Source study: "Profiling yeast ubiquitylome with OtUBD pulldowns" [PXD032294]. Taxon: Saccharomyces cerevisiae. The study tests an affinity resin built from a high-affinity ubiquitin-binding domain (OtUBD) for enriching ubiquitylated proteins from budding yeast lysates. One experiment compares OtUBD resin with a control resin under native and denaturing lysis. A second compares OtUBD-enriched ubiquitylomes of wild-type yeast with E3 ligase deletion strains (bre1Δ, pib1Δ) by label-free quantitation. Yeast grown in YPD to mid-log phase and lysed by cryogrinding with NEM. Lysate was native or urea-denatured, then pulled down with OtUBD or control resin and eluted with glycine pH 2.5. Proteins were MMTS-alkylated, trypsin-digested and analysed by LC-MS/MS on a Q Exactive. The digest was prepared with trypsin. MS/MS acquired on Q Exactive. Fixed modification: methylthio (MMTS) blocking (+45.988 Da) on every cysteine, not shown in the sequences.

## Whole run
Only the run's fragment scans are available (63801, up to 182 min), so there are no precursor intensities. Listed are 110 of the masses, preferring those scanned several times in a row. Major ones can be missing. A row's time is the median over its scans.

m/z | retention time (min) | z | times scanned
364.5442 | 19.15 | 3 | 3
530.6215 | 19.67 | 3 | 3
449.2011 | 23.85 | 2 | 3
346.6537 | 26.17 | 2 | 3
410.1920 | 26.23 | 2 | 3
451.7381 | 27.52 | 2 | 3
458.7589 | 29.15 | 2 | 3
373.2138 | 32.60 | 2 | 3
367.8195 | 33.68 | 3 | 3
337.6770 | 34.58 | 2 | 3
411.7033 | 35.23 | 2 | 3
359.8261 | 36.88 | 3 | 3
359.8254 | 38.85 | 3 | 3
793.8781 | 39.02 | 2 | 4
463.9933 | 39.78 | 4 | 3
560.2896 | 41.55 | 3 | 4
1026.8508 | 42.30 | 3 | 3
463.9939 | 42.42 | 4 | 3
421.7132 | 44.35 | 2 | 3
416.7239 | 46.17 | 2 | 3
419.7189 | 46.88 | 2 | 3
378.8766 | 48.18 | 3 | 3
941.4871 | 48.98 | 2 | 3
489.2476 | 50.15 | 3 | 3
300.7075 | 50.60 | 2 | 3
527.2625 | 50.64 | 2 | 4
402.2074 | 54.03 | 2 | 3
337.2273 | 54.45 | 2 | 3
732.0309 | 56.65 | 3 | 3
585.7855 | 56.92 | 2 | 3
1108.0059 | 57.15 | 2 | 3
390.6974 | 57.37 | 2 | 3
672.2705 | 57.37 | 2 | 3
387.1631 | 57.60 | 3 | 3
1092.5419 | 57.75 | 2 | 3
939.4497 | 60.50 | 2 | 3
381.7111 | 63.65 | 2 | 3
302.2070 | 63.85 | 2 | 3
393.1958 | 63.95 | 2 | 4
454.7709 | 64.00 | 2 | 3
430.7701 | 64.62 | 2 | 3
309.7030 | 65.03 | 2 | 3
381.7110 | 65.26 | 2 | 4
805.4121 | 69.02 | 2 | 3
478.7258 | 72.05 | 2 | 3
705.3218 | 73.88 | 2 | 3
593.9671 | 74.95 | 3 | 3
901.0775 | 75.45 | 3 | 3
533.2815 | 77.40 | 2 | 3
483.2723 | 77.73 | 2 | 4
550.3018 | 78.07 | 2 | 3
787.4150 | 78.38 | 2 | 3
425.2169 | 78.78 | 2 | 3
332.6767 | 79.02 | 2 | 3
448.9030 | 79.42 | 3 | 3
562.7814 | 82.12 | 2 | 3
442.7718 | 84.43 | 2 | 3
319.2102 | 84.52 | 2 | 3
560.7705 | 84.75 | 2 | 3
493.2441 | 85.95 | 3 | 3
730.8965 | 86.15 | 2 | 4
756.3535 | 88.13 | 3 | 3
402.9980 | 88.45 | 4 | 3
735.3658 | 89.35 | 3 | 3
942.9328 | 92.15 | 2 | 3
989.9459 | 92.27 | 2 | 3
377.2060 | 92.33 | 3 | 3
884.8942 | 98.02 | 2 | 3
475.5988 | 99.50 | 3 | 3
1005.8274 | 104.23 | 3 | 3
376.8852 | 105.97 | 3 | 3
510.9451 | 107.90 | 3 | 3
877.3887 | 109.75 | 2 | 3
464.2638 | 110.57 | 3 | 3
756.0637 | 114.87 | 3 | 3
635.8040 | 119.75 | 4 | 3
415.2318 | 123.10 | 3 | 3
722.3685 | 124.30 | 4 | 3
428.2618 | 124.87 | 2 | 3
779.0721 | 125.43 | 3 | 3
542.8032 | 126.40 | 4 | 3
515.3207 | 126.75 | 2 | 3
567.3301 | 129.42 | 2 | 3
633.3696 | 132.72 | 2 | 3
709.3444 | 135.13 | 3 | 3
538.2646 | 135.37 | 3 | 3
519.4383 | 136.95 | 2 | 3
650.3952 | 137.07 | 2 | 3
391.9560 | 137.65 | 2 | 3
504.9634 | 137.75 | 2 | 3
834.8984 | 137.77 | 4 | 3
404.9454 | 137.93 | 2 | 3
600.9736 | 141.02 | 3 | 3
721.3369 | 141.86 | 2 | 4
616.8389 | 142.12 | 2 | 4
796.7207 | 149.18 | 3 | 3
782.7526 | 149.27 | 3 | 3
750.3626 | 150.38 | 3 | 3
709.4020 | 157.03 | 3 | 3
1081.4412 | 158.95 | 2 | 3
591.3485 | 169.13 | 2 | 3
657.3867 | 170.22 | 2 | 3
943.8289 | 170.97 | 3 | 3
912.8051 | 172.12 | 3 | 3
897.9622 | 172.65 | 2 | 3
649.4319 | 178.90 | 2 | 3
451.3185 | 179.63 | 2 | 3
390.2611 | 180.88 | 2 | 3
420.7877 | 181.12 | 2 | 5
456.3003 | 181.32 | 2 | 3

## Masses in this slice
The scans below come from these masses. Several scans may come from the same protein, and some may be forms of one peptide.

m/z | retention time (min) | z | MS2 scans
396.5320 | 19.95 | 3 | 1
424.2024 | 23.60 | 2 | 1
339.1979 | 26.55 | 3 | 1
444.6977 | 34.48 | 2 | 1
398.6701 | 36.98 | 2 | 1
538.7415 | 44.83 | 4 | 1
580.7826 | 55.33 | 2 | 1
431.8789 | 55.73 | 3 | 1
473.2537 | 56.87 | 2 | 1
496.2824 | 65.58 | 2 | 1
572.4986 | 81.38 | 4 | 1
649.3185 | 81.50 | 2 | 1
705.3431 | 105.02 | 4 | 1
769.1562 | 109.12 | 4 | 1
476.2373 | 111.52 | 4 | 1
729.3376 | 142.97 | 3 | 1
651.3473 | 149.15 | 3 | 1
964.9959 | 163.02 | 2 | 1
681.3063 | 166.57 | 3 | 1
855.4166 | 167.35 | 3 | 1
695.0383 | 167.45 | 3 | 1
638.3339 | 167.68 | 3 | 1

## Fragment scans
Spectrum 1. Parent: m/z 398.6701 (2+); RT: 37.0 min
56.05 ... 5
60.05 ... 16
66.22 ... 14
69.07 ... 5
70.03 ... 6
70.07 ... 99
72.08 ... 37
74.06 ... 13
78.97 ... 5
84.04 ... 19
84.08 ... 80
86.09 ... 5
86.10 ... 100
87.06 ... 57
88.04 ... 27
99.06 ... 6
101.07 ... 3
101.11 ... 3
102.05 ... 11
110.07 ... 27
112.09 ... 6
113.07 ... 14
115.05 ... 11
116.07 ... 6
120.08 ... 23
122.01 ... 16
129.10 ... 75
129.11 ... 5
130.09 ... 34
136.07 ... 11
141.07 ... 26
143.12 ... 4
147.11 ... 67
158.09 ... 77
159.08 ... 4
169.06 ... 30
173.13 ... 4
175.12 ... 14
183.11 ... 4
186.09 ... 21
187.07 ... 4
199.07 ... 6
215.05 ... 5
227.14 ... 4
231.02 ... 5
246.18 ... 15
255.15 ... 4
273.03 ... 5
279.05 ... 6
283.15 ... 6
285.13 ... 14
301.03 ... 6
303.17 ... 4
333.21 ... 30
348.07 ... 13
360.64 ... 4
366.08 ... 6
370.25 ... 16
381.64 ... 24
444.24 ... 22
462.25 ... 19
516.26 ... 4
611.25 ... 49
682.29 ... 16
Putative IDs:
1. NACESVK	0.99
Peak labels: y1 147.11; y2 246.18; y3 333.21; y4 462.25; y5 611.25; y6 682.29; b2 186.09; y1-18 129.10; y1-17 130.09; y4-18 444.24; b2-17 169.06; a1 87.06; a2 158.09; CES-18 internal 348.07; CES internal 366.08; imm. S 60.05; imm. V 72.08; imm. E-18 84.04; imm. K-17 84.08; imm. K 101.11; imm. E 102.05

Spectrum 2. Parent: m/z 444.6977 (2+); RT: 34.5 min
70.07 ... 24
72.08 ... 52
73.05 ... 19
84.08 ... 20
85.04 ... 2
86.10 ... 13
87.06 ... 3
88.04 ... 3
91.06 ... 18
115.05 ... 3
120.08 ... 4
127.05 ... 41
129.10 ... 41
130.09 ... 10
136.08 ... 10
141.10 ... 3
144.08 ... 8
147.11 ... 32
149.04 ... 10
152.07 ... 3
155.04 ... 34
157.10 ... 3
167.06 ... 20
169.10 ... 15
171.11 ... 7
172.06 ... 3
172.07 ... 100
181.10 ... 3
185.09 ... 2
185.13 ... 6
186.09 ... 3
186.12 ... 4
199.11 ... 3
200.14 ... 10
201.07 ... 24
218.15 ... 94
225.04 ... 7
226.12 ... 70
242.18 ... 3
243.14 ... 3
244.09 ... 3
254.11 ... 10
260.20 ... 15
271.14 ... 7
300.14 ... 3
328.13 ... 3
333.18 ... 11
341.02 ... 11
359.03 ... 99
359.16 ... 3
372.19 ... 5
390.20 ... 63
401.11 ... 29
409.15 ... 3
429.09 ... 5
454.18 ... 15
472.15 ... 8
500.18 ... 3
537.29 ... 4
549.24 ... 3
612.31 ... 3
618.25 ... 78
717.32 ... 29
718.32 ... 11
Putative IDs: no confident match

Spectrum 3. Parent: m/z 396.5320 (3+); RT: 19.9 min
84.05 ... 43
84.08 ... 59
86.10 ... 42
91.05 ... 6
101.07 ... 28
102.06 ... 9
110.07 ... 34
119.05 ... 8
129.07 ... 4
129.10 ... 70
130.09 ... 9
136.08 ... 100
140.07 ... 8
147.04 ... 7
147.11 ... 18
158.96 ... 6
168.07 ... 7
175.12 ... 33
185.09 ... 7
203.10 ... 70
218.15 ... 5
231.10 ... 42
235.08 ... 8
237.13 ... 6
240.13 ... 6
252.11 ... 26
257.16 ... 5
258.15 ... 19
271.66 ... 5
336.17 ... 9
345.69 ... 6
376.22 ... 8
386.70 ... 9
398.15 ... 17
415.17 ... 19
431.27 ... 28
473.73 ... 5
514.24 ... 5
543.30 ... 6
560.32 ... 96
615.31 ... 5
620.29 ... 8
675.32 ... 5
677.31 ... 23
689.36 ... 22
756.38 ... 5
Putative IDs: not identified

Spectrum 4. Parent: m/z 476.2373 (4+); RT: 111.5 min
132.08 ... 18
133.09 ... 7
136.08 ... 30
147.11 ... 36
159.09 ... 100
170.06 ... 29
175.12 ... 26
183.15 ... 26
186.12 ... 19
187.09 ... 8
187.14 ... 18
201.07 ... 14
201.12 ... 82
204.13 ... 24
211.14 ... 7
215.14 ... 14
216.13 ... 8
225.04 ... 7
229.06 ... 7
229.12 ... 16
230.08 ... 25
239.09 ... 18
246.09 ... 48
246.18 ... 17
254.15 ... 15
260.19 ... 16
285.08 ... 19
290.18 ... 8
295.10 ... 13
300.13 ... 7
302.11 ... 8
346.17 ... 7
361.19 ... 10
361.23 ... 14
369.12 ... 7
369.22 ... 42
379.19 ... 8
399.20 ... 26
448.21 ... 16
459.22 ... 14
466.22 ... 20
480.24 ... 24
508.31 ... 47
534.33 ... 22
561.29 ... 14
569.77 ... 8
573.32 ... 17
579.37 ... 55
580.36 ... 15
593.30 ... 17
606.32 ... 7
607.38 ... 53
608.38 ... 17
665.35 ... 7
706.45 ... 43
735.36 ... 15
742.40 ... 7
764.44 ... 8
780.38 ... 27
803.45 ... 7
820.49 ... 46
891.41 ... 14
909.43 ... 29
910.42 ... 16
Putative IDs:
1. SKYSIWDIEDGKFEGK	0.99
Peak labels: y1 147.11; y2 204.13; y4 480.24; y6 665.35; y7 780.38; y8 909.43; b2 216.13; b3 379.19; b4 466.22; y2-18 186.12; y8-18 891.41; b3-18 361.19; b4-18 448.21; b5-18 561.29; imm. Y 136.08; imm. W 159.09

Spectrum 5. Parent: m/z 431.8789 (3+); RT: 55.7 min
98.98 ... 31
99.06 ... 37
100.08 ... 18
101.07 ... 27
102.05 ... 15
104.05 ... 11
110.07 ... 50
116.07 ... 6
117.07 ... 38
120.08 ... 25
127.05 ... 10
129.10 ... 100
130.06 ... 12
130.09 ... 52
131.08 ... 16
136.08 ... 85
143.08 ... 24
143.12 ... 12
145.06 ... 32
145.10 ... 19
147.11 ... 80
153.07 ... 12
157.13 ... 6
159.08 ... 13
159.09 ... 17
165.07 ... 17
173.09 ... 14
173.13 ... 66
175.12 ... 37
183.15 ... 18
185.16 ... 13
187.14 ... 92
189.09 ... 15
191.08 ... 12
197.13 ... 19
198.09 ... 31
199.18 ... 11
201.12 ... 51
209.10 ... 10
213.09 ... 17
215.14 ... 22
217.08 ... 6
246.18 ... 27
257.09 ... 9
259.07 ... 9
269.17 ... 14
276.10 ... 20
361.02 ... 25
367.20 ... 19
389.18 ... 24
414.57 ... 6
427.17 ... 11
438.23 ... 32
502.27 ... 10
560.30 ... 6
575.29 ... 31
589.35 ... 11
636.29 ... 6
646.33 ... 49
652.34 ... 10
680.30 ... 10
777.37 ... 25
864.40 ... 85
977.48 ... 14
Putative IDs:
1. GSATLSMAHAGYK	0.99
Peak labels: y1 147.11; y3 367.20; y4 438.23; y5 575.29; y6 646.33; y7 777.37; y7^2 389.18; y8 864.40; y9 977.48; b2 145.06; y1-18 129.10; y1-17 130.09; b2-18 127.05; b3-18 198.09; a2 117.07; SA-28 internal 131.08; AT-28 internal 145.10; SA internal 159.08; AT internal 173.09; LS-28 internal 173.13; TL-28 internal 187.14; TL-18 internal 197.13; LS internal 201.12; AH internal 209.10; TL internal 215.14; SMAH internal 427.17; imm. M 104.05; imm. H 110.07; imm. Y 136.08

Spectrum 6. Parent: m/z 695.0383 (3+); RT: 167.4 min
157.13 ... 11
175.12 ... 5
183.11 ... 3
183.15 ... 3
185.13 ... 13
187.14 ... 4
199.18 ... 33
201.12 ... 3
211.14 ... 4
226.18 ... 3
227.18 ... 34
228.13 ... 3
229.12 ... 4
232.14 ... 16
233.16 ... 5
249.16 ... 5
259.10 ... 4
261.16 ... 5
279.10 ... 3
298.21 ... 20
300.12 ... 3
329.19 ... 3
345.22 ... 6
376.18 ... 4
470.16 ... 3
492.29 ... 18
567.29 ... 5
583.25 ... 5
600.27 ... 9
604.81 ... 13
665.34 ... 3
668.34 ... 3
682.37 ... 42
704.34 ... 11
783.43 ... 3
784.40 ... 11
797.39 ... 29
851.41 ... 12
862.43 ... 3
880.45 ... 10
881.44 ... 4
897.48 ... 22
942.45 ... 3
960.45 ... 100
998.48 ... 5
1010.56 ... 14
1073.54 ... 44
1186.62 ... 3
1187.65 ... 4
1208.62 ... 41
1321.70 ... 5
Putative IDs:
1. IATTDLFLPLFFHFGSTR	0.90
Peak labels: y1 175.12; y5 567.29; y6 704.34; y7 851.41; y8 998.48; y10 1208.62; y10^2 604.81; y11 1321.70; b2 185.13; a2 157.13
Probably co-isolated: ILALGGNSGNIIYDWFIGR, charge 3, m/z 693.71; its peaks: b2 227.18; y2 232.14; b3 298.21; y3 345.22; y4 492.29; b10 897.48; b11 1010.56

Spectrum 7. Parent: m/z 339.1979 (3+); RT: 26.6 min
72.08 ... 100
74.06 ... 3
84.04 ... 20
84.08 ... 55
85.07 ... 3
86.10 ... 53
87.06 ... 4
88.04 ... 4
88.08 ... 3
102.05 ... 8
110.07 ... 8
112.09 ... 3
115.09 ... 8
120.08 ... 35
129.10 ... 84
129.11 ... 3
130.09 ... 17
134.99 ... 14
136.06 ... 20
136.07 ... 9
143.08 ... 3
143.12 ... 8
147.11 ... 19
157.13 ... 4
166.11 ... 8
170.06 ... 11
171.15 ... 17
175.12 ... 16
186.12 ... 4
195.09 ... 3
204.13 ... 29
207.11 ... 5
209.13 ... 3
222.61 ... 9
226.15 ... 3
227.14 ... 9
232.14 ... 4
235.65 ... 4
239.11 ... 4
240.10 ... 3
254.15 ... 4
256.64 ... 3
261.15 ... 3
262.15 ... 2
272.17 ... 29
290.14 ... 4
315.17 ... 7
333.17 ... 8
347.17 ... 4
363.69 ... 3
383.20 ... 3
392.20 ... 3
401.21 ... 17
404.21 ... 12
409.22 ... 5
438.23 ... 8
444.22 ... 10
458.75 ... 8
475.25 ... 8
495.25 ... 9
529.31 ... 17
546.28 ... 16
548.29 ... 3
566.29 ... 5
Putative IDs: none found

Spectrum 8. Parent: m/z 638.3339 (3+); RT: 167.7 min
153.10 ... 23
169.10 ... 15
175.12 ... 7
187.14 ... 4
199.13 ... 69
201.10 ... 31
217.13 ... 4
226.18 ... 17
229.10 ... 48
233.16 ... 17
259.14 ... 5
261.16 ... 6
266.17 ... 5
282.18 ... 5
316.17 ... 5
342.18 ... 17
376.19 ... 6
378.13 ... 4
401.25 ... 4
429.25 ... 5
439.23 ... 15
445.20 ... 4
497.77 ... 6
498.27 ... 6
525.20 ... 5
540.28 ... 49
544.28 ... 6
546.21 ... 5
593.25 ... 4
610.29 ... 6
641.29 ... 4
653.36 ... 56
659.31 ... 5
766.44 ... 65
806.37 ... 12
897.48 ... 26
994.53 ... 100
Putative IDs:
1. FLDDFPAIPMILTYTR	0.99
Peak labels: y1 175.12; y3 439.23; y4 540.28; y5 653.36; y6 766.44; y7 897.48; y8 994.53; y8^2 497.77; b2 261.16; b3 376.19; b7 806.37; y2-17 259.14; a2 233.16; PA internal 169.10; PM-28 internal 201.10; PM internal 229.10; PAI internal 282.18; FPA internal 316.17; IPM internal 342.18; DDF internal 378.13; FPAI internal 429.25; y8^2 isotope 498.27

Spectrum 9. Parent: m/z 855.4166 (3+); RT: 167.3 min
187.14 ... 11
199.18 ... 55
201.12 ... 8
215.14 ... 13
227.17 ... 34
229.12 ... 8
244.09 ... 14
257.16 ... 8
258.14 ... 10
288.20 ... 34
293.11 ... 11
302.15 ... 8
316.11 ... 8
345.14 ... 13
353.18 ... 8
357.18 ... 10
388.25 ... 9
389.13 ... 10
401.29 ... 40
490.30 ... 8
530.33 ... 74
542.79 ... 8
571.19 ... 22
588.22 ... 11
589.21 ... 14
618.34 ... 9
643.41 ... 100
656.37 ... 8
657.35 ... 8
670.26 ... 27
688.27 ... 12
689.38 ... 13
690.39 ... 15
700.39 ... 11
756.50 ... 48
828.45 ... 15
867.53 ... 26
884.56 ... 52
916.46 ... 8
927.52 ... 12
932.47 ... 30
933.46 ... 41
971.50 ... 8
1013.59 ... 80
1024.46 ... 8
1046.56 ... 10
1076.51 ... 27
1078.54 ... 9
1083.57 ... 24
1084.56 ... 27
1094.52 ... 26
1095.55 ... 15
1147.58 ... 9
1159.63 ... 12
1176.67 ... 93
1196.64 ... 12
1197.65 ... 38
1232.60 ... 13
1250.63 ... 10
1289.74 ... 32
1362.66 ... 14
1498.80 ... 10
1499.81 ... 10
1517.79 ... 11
Putative IDs:
1. GTDDEAVETNNELYEQLLELIR	0.99
Peak labels: y2 288.20; y3 401.29; y4 530.33; y5 643.41; y6 756.50; y7 884.56; y8 1013.59; y9 1176.67; y10 1289.74; b4 389.13; b6 589.21; b7 688.27; y4-17^2 257.16; y7-17 867.53; y9-17 1159.63; b6-18 571.19; b7-18 670.26; VE-28 internal 201.12; VE internal 229.12; NE internal 244.09; YE internal 293.11; DEA internal 316.11; ETN internal 345.14; NEL internal 357.18
Probably co-isolated: IIIDEVRDEIFATINEAETLQK, charge 3, m/z 854.12; its peaks: b2 227.17; y3 388.25; y5 618.34; y6 689.38; y8 932.47; b9 1083.57; b10 1196.64

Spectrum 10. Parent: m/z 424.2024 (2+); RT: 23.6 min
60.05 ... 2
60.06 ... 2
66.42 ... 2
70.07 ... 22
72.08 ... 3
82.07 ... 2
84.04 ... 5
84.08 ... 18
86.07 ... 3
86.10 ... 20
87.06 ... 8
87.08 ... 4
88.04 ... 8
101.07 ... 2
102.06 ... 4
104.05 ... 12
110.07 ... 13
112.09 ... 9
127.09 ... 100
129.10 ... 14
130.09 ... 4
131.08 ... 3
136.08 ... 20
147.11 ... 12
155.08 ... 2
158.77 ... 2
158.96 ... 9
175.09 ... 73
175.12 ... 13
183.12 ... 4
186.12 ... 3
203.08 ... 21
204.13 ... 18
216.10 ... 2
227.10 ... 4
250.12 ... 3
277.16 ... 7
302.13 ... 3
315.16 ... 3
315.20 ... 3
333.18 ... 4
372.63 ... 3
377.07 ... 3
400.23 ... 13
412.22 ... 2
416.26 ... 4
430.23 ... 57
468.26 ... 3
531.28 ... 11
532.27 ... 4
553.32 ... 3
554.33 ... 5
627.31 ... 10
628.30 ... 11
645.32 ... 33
Putative IDs:
1. AMNTPEGK	0.99
Peak labels: y1 147.11; y2 204.13; y3 333.18; y4 430.23; y5 531.28; y6 645.32; b2 203.08; y1-18 129.10; y1-17 130.09; y2-18 186.12; y3-18 315.16; y4-18 412.22; y6-18 627.31; y6-17 628.30; a2 175.09; NT internal 216.10; PE internal 227.10; imm. P 70.07; imm. E-18 84.04; imm. K-17 84.08; imm. N 87.06; imm. E 102.06; imm. M 104.05

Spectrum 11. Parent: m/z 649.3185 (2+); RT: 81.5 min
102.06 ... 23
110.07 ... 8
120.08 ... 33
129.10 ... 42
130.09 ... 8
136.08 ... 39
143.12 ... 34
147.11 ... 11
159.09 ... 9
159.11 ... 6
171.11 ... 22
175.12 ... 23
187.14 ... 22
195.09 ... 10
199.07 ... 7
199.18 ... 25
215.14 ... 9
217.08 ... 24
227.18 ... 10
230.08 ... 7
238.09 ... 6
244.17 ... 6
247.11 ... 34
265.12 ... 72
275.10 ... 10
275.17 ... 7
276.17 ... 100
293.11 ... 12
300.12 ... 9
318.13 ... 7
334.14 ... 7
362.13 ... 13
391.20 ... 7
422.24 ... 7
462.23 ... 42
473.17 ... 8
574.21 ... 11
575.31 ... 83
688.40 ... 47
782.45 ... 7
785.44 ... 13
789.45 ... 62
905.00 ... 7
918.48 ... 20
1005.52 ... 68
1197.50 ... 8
Putative IDs:
1. EYSETILADTR	0.99
Peak labels: y1 175.12; y2 276.17; y3 391.20; y4 462.23; y5 575.31; y6 688.40; y7 789.45; y8 918.48; y9 1005.52; b2 293.11; b2-18 275.10; b3-18 362.13; a1 102.06; a2 265.12; TI-28 internal 187.14; SE-18 internal 199.07; IL-28 internal 199.18; TI internal 215.14; SE internal 217.08; IL internal 227.18; SET-18 internal 300.12; SET internal 318.13; imm. Y 136.08

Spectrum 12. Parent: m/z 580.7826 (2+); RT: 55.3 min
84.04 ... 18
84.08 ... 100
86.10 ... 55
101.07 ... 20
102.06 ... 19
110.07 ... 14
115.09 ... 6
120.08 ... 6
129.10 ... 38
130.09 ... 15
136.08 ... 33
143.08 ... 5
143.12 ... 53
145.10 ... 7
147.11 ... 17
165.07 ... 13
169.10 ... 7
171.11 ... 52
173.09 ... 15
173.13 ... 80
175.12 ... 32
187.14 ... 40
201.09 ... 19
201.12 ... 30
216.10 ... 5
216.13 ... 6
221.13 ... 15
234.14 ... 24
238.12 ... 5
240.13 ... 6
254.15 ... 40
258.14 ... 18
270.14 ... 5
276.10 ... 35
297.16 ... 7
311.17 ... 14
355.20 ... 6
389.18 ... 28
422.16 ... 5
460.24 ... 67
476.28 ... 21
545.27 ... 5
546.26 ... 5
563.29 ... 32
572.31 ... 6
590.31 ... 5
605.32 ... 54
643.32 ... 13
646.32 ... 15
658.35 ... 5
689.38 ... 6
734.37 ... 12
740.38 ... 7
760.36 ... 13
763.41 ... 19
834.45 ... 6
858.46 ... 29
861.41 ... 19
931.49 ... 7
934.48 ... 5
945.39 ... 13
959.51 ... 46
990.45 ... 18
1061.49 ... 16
Putative IDs:
1. VAETNWPESK	0.99
Peak labels: y1 147.11; y2 234.14; y4 460.24; y5 646.32; y6 760.36; y7 861.41; y8 990.45; y9 1061.49; b2 171.11; y1-18 129.10; y1-17 130.09; y2-18 216.13; a2 143.12; imm. E-18 84.04; imm. K-17 84.08; imm. E 102.06

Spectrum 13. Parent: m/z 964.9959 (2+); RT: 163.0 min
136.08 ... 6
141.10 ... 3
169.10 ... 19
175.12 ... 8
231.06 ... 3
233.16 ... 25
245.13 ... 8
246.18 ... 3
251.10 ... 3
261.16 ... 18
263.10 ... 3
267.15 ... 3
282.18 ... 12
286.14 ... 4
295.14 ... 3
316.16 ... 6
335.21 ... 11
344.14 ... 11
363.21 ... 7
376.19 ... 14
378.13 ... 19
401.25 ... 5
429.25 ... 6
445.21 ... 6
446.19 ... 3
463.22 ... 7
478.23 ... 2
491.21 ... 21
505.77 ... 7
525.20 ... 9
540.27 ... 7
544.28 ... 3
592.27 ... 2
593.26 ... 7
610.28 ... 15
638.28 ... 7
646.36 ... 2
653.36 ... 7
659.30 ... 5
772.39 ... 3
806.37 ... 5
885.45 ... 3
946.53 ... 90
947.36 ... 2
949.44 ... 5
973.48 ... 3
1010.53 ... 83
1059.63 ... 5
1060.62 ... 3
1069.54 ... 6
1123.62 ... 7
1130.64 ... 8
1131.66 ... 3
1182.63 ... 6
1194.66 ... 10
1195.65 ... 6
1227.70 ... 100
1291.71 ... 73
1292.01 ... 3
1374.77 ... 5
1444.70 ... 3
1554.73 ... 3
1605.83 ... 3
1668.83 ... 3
Compared with scan 8, this peptide measures about 16.00 Da heavier. The peaks in common include scan 8's b2, b3, b7, y1, y4 and y5. Shifted by that mass, divided by the ion's charge: scan 8's y8 to 1010.53, y8^2 to 505.77.
Putative IDs:
1. FLDDFPAIPM[Oxidation]ILTYTR	0.99
Peak labels: y1 175.12; y4 540.27; y5 653.36; y8 1010.53; y8^2 505.77; y9 1123.62; y10 1194.66; y11 1291.71; y11^2 646.36; y14 1668.83; b2 261.16; b3 376.19; b4 491.21; b5 638.28; b7 806.37; y8-64 946.53; y11-64 1227.70; y12-64 1374.77; a2 233.16; a4 463.22; a5 610.28; PA-28 internal 141.10; PA internal 169.10; DD internal 231.06; FP internal 245.13; DF internal 263.10; PAI internal 282.18; FPA internal 316.16; LDD internal 344.14; DDF internal 378.13; FPAI internal 429.25; imm. Y 136.08

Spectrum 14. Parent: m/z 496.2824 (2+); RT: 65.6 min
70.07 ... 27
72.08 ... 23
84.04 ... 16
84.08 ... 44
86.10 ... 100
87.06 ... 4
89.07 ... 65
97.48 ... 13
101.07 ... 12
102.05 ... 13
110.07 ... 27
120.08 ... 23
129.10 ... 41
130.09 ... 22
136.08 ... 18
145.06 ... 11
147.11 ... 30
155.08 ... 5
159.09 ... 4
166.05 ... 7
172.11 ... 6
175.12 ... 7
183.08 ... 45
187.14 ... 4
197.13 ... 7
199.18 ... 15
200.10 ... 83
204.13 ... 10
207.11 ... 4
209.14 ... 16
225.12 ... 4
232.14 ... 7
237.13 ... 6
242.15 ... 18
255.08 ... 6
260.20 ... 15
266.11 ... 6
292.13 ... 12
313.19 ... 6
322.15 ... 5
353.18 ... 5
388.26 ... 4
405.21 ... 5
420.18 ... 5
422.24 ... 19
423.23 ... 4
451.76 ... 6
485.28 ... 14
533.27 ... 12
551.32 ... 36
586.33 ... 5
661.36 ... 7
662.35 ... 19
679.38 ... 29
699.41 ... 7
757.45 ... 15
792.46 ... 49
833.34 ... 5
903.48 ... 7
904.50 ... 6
Putative IDs:
1. AQLQYQLK	0.99
Peak labels: y1 147.11; y2 260.20; y3 388.26; y4 551.32; y5 679.38; y6 792.46; b2 200.10; b3 313.19; y1-18 129.10; y1-17 130.09; y5-17 662.35; y7-17 903.48; b2-17 183.08; b4-18 423.23; a2 172.11; QL internal 242.15; QY internal 292.13; LQY internal 405.21; QYQ internal 420.18; imm. Q-17 84.04; imm. K-17 84.08; imm. L/I 86.10; imm. Q 101.07; imm. Y 136.08

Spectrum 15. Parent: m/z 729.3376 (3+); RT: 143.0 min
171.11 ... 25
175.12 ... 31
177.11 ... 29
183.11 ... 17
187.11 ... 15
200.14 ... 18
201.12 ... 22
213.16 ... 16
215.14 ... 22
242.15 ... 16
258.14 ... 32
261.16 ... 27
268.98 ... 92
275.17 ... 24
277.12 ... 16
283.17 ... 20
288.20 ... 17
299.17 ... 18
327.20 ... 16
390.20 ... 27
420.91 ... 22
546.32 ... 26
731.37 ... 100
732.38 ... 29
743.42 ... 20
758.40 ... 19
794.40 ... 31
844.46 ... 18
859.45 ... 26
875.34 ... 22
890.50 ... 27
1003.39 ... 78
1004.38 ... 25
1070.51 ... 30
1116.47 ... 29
Putative IDs:
1. KFGYTCEQLFETM[Oxidation]SALQK	0.90
Peak labels: y2 275.17; y5 546.32; y7 794.40; y9 1070.51; b7 875.34; b8 1003.39; b9 1116.47; y2-17 258.14; y8-64 859.45

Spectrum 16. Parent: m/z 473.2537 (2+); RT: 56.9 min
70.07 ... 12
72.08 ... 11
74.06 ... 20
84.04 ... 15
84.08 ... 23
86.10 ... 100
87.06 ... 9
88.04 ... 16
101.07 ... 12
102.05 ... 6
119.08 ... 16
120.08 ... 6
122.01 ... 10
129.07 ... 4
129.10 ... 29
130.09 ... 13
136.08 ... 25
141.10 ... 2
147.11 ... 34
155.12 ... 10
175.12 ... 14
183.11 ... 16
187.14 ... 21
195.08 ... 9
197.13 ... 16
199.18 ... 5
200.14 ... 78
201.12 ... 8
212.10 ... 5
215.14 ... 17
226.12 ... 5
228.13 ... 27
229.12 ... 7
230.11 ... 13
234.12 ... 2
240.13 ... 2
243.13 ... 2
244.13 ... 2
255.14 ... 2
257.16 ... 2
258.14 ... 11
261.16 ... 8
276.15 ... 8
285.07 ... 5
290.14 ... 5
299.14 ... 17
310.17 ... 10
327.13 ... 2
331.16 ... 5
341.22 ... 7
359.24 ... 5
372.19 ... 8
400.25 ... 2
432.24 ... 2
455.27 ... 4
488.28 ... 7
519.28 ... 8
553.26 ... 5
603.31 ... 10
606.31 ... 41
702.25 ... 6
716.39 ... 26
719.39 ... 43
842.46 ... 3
Putative IDs:
1. TQLDEAIR	0.99
Peak labels: y1 175.12; y3 359.24; y4 488.28; y5 603.31; y6 716.39; b2 230.11; b2-18 212.10; a1 74.06; imm. E-18 84.04; imm. L/I 86.10; imm. D 88.04; imm. Q 101.07; imm. E 102.05

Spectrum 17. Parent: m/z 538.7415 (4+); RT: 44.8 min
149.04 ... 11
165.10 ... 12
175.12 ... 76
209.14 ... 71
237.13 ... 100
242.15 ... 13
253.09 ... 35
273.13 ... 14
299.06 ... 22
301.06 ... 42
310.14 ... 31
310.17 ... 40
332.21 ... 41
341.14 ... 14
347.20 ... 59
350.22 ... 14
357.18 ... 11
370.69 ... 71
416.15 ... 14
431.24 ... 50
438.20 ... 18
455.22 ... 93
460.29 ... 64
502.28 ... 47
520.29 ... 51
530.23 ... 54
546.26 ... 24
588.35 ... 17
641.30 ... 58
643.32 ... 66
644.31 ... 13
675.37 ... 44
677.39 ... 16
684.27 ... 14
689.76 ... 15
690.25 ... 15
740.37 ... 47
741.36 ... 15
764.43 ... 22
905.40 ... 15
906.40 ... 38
Putative IDs:
1. DHYSHENDHQDVSQLATR	0.90
Peak labels: y1 175.12; y3 347.20; y4 460.29; y5 588.35; y6 675.37; b2 253.09; b3 416.15; b11^2 689.76; y3-18^2 165.10

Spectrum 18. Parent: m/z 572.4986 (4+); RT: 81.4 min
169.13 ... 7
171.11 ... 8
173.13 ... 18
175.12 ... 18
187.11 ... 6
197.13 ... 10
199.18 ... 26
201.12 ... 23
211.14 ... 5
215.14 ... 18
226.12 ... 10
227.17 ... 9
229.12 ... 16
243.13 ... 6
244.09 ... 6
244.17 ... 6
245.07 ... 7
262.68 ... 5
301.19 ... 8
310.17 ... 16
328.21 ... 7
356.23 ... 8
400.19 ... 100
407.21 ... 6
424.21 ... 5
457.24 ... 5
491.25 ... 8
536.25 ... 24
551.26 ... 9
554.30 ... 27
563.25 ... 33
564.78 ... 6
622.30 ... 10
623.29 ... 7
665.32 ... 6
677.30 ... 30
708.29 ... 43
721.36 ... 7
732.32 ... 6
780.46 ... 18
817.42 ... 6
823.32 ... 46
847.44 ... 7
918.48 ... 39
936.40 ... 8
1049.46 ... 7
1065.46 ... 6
Putative IDs:
1. RGADYNADDLM[Oxidation]HDDQPFYK	0.90
Peak labels: y2 310.17; y3 457.24; y4 554.30; y8 1049.46; b4 400.19; b5 563.25; b6 677.30; y5-17 665.32; GAD internal 244.09; QPFY internal 536.25

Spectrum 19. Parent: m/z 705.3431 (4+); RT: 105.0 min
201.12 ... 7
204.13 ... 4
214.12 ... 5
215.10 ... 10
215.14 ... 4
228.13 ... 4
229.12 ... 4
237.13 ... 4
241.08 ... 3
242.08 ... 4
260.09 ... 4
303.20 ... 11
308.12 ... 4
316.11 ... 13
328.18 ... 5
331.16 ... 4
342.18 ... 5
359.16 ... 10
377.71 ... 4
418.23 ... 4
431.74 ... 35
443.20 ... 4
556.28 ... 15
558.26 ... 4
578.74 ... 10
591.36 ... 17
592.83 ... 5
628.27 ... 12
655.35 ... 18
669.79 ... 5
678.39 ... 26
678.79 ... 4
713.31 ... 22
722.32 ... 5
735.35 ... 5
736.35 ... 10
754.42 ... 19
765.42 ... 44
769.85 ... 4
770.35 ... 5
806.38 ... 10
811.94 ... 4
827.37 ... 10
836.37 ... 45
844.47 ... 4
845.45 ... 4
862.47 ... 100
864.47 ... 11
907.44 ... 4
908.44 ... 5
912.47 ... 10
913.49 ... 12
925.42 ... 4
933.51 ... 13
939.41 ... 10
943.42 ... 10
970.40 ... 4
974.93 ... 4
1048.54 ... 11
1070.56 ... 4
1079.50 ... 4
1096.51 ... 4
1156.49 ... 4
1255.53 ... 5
Putative IDs:
1. TLGHDHGDHGEVTSIDVDAPSSGFVIR	0.99
Peak labels: y5 591.36; y6 678.39; y7 765.42; y8 862.47; y8^2 431.74; y9 933.51; y10 1048.54; b2 215.14; b9 970.40; b11^2 578.74; b12 1255.53; b12^2 628.27; b13^2 678.79; b14^2 722.32; b16^2 836.37; b18^2 943.42; y8-18 844.47; y8-17 845.45; b13-18^2 669.79; b14-18^2 713.31; b15-18^2 769.85; b16-18^2 827.37; VT internal 201.12; DV internal 215.10; EV internal 229.12; b15-18^2 isotope 770.35

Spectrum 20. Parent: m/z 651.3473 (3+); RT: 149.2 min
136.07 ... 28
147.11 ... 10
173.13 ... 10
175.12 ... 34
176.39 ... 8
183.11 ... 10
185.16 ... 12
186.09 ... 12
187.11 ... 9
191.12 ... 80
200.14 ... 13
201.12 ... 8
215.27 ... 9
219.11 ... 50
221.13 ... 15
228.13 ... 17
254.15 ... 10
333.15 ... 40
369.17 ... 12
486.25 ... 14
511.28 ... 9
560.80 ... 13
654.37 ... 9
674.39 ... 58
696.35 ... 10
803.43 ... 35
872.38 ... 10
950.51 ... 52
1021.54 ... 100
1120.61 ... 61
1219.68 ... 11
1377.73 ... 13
Putative IDs:
1. FANLEASVVAFEGSINKR	0.99
Peak labels: y1 175.12; y6 674.39; y7 803.43; y8 950.51; y9 1021.54; y9^2 511.28; y10 1120.61; y10^2 560.80; y11 1219.68; y13 1377.73; b2 219.11; b3 333.15; a2 191.12; SI-28 internal 173.13; SI-18 internal 183.11; AN internal 186.09; SV internal 187.11; NL-28 internal 200.14; SI internal 201.12; NL internal 228.13

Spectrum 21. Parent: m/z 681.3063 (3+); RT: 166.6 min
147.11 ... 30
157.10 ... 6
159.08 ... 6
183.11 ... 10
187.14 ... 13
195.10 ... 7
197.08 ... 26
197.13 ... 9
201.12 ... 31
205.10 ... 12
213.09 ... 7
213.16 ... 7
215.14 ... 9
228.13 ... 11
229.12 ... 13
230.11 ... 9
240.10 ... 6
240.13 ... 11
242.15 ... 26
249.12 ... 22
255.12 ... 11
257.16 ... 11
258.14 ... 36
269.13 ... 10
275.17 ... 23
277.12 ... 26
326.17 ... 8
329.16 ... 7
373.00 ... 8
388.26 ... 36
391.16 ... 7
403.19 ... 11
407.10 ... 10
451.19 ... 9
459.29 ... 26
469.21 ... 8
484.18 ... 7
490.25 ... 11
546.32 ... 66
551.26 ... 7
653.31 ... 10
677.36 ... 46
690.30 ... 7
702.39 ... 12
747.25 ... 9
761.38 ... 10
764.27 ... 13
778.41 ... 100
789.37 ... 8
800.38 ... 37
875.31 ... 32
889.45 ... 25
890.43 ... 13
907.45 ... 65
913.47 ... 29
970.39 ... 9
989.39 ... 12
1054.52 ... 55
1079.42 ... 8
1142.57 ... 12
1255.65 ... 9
Putative IDs:
1. FGYTCEQLFETMSALQK	0.99
Peak labels: y1 147.11; y2 275.17; y3 388.26; y4 459.29; y5 546.32; y6 677.36; y7 778.41; y8 907.45; y9 1054.52; b2 205.10; b4 469.21; b6 747.25; b7 875.31; y2-18 257.16; y2-17 258.14; y8-18 889.45; y8-17 890.43; b4-18 451.19; SA internal 159.08; QL internal 242.15; FE-28 internal 249.12; FE internal 277.12; CEQ internal 407.10

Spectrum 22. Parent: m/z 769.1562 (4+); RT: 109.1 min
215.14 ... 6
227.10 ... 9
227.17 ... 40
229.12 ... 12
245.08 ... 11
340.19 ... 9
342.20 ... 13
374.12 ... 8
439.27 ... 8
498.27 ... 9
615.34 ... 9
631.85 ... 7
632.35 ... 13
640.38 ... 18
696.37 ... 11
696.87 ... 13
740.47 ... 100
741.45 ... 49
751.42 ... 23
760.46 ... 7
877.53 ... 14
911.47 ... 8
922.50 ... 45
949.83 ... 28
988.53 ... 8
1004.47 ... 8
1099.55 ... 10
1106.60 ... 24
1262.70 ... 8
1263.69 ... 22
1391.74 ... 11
Putative IDs:
1. ILDEETDSAKKPEIIEGVNDHPILIER	0.90
Peak labels: y6 740.47; y7 877.53; y7^2 439.27; y9 1106.60; y11 1262.70; y11^2 631.85; y12 1391.74; y12^2 696.37; y16^2 922.50; y16^3 615.34; y24^3 911.47; y25^3 949.83; b2 227.17; b3 342.20; PE internal 227.10; LD internal 229.12; DE internal 245.08; PEI internal 340.19; DEE internal 374.12; y12^2 isotope 696.87

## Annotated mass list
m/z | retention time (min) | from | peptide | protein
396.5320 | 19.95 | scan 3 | unknown | -
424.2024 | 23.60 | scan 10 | AMNTPEGK | HXT1
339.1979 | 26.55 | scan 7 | unknown | -
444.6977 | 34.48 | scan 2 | unknown | -
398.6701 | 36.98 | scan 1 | NACESVK | LCB1
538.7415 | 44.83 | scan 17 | DHYSHENDHQDVSQLATR | ZRT2
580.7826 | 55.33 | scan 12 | VAETNWPESK | ZRT2
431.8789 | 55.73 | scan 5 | GSATLSMAHAGYK | MDH2
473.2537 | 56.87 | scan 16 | TQLDEAIR | YLR419W
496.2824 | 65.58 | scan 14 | AQLQYQLK | MDH2
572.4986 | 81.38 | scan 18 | RGADYNADDLM[Oxidation]HDDQPFYK | HXT1
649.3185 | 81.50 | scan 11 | EYSETILADTR | SAP190
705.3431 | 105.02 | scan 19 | TLGHDHGDHGEVTSIDVDAPSSGFVIR | ZRT2
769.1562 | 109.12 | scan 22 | ILDEETDSAKKPEIIEGVNDHPILIER | SAP190
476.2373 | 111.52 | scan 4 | SKYSIWDIEDGKFEGK | SPC3
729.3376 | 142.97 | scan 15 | KFGYTCEQLFETM[Oxidation]SALQK | LCB1
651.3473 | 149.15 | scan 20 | FANLEASVVAFEGSINKR | SRP102
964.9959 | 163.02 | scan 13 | FLDDFPAIPM[Oxidation]ILTYTR | ERG12
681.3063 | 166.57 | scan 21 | FGYTCEQLFETMSALQK | LCB1
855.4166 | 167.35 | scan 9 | GTDDEAVETNNELYEQLLELIR | ERG12
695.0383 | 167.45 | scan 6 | IATTDLFLPLFFHFGSTR | RAP1
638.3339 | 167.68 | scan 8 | FLDDFPAIPMILTYTR | ERG12

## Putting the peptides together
- Scans 1, 15 and 21: 3 peptides of Serine palmitoyltransferase 1 (LCB1, P25045). These scans cover residues 457-474 and 540-546 of its 558 residues.
- Scans 5 and 14: 2 peptides of Malate dehydrogenase, cytoplasmic (MDH2, P22133). These scans cover residues 35-42 and 260-272 of its 377 residues.
- Scans 8, 9 and 13: 2 peptides of Mevalonate kinase (ERG12, P07277). These scans cover residues 230-245 and 295-316 of its 443 residues.
- Scans 10 and 18: 2 peptides of Low-affinity glucose transporter HXT1 (HXT1, P32465). These scans cover residues 28-35 and 546-564 of its 570 residues.
- Scans 11 and 22: 2 peptides of SIT4-associating protein SAP190 (SAP190, P36123). These scans cover residues 136-162 and 748-758 of its 1033 residues.
- Scans 12, 17 and 19: 3 peptides of Zinc-regulated transporter 2 (ZRT2, Q12436). These scans cover residues 128-154, 233-250 and 313-322 of its 422 residues.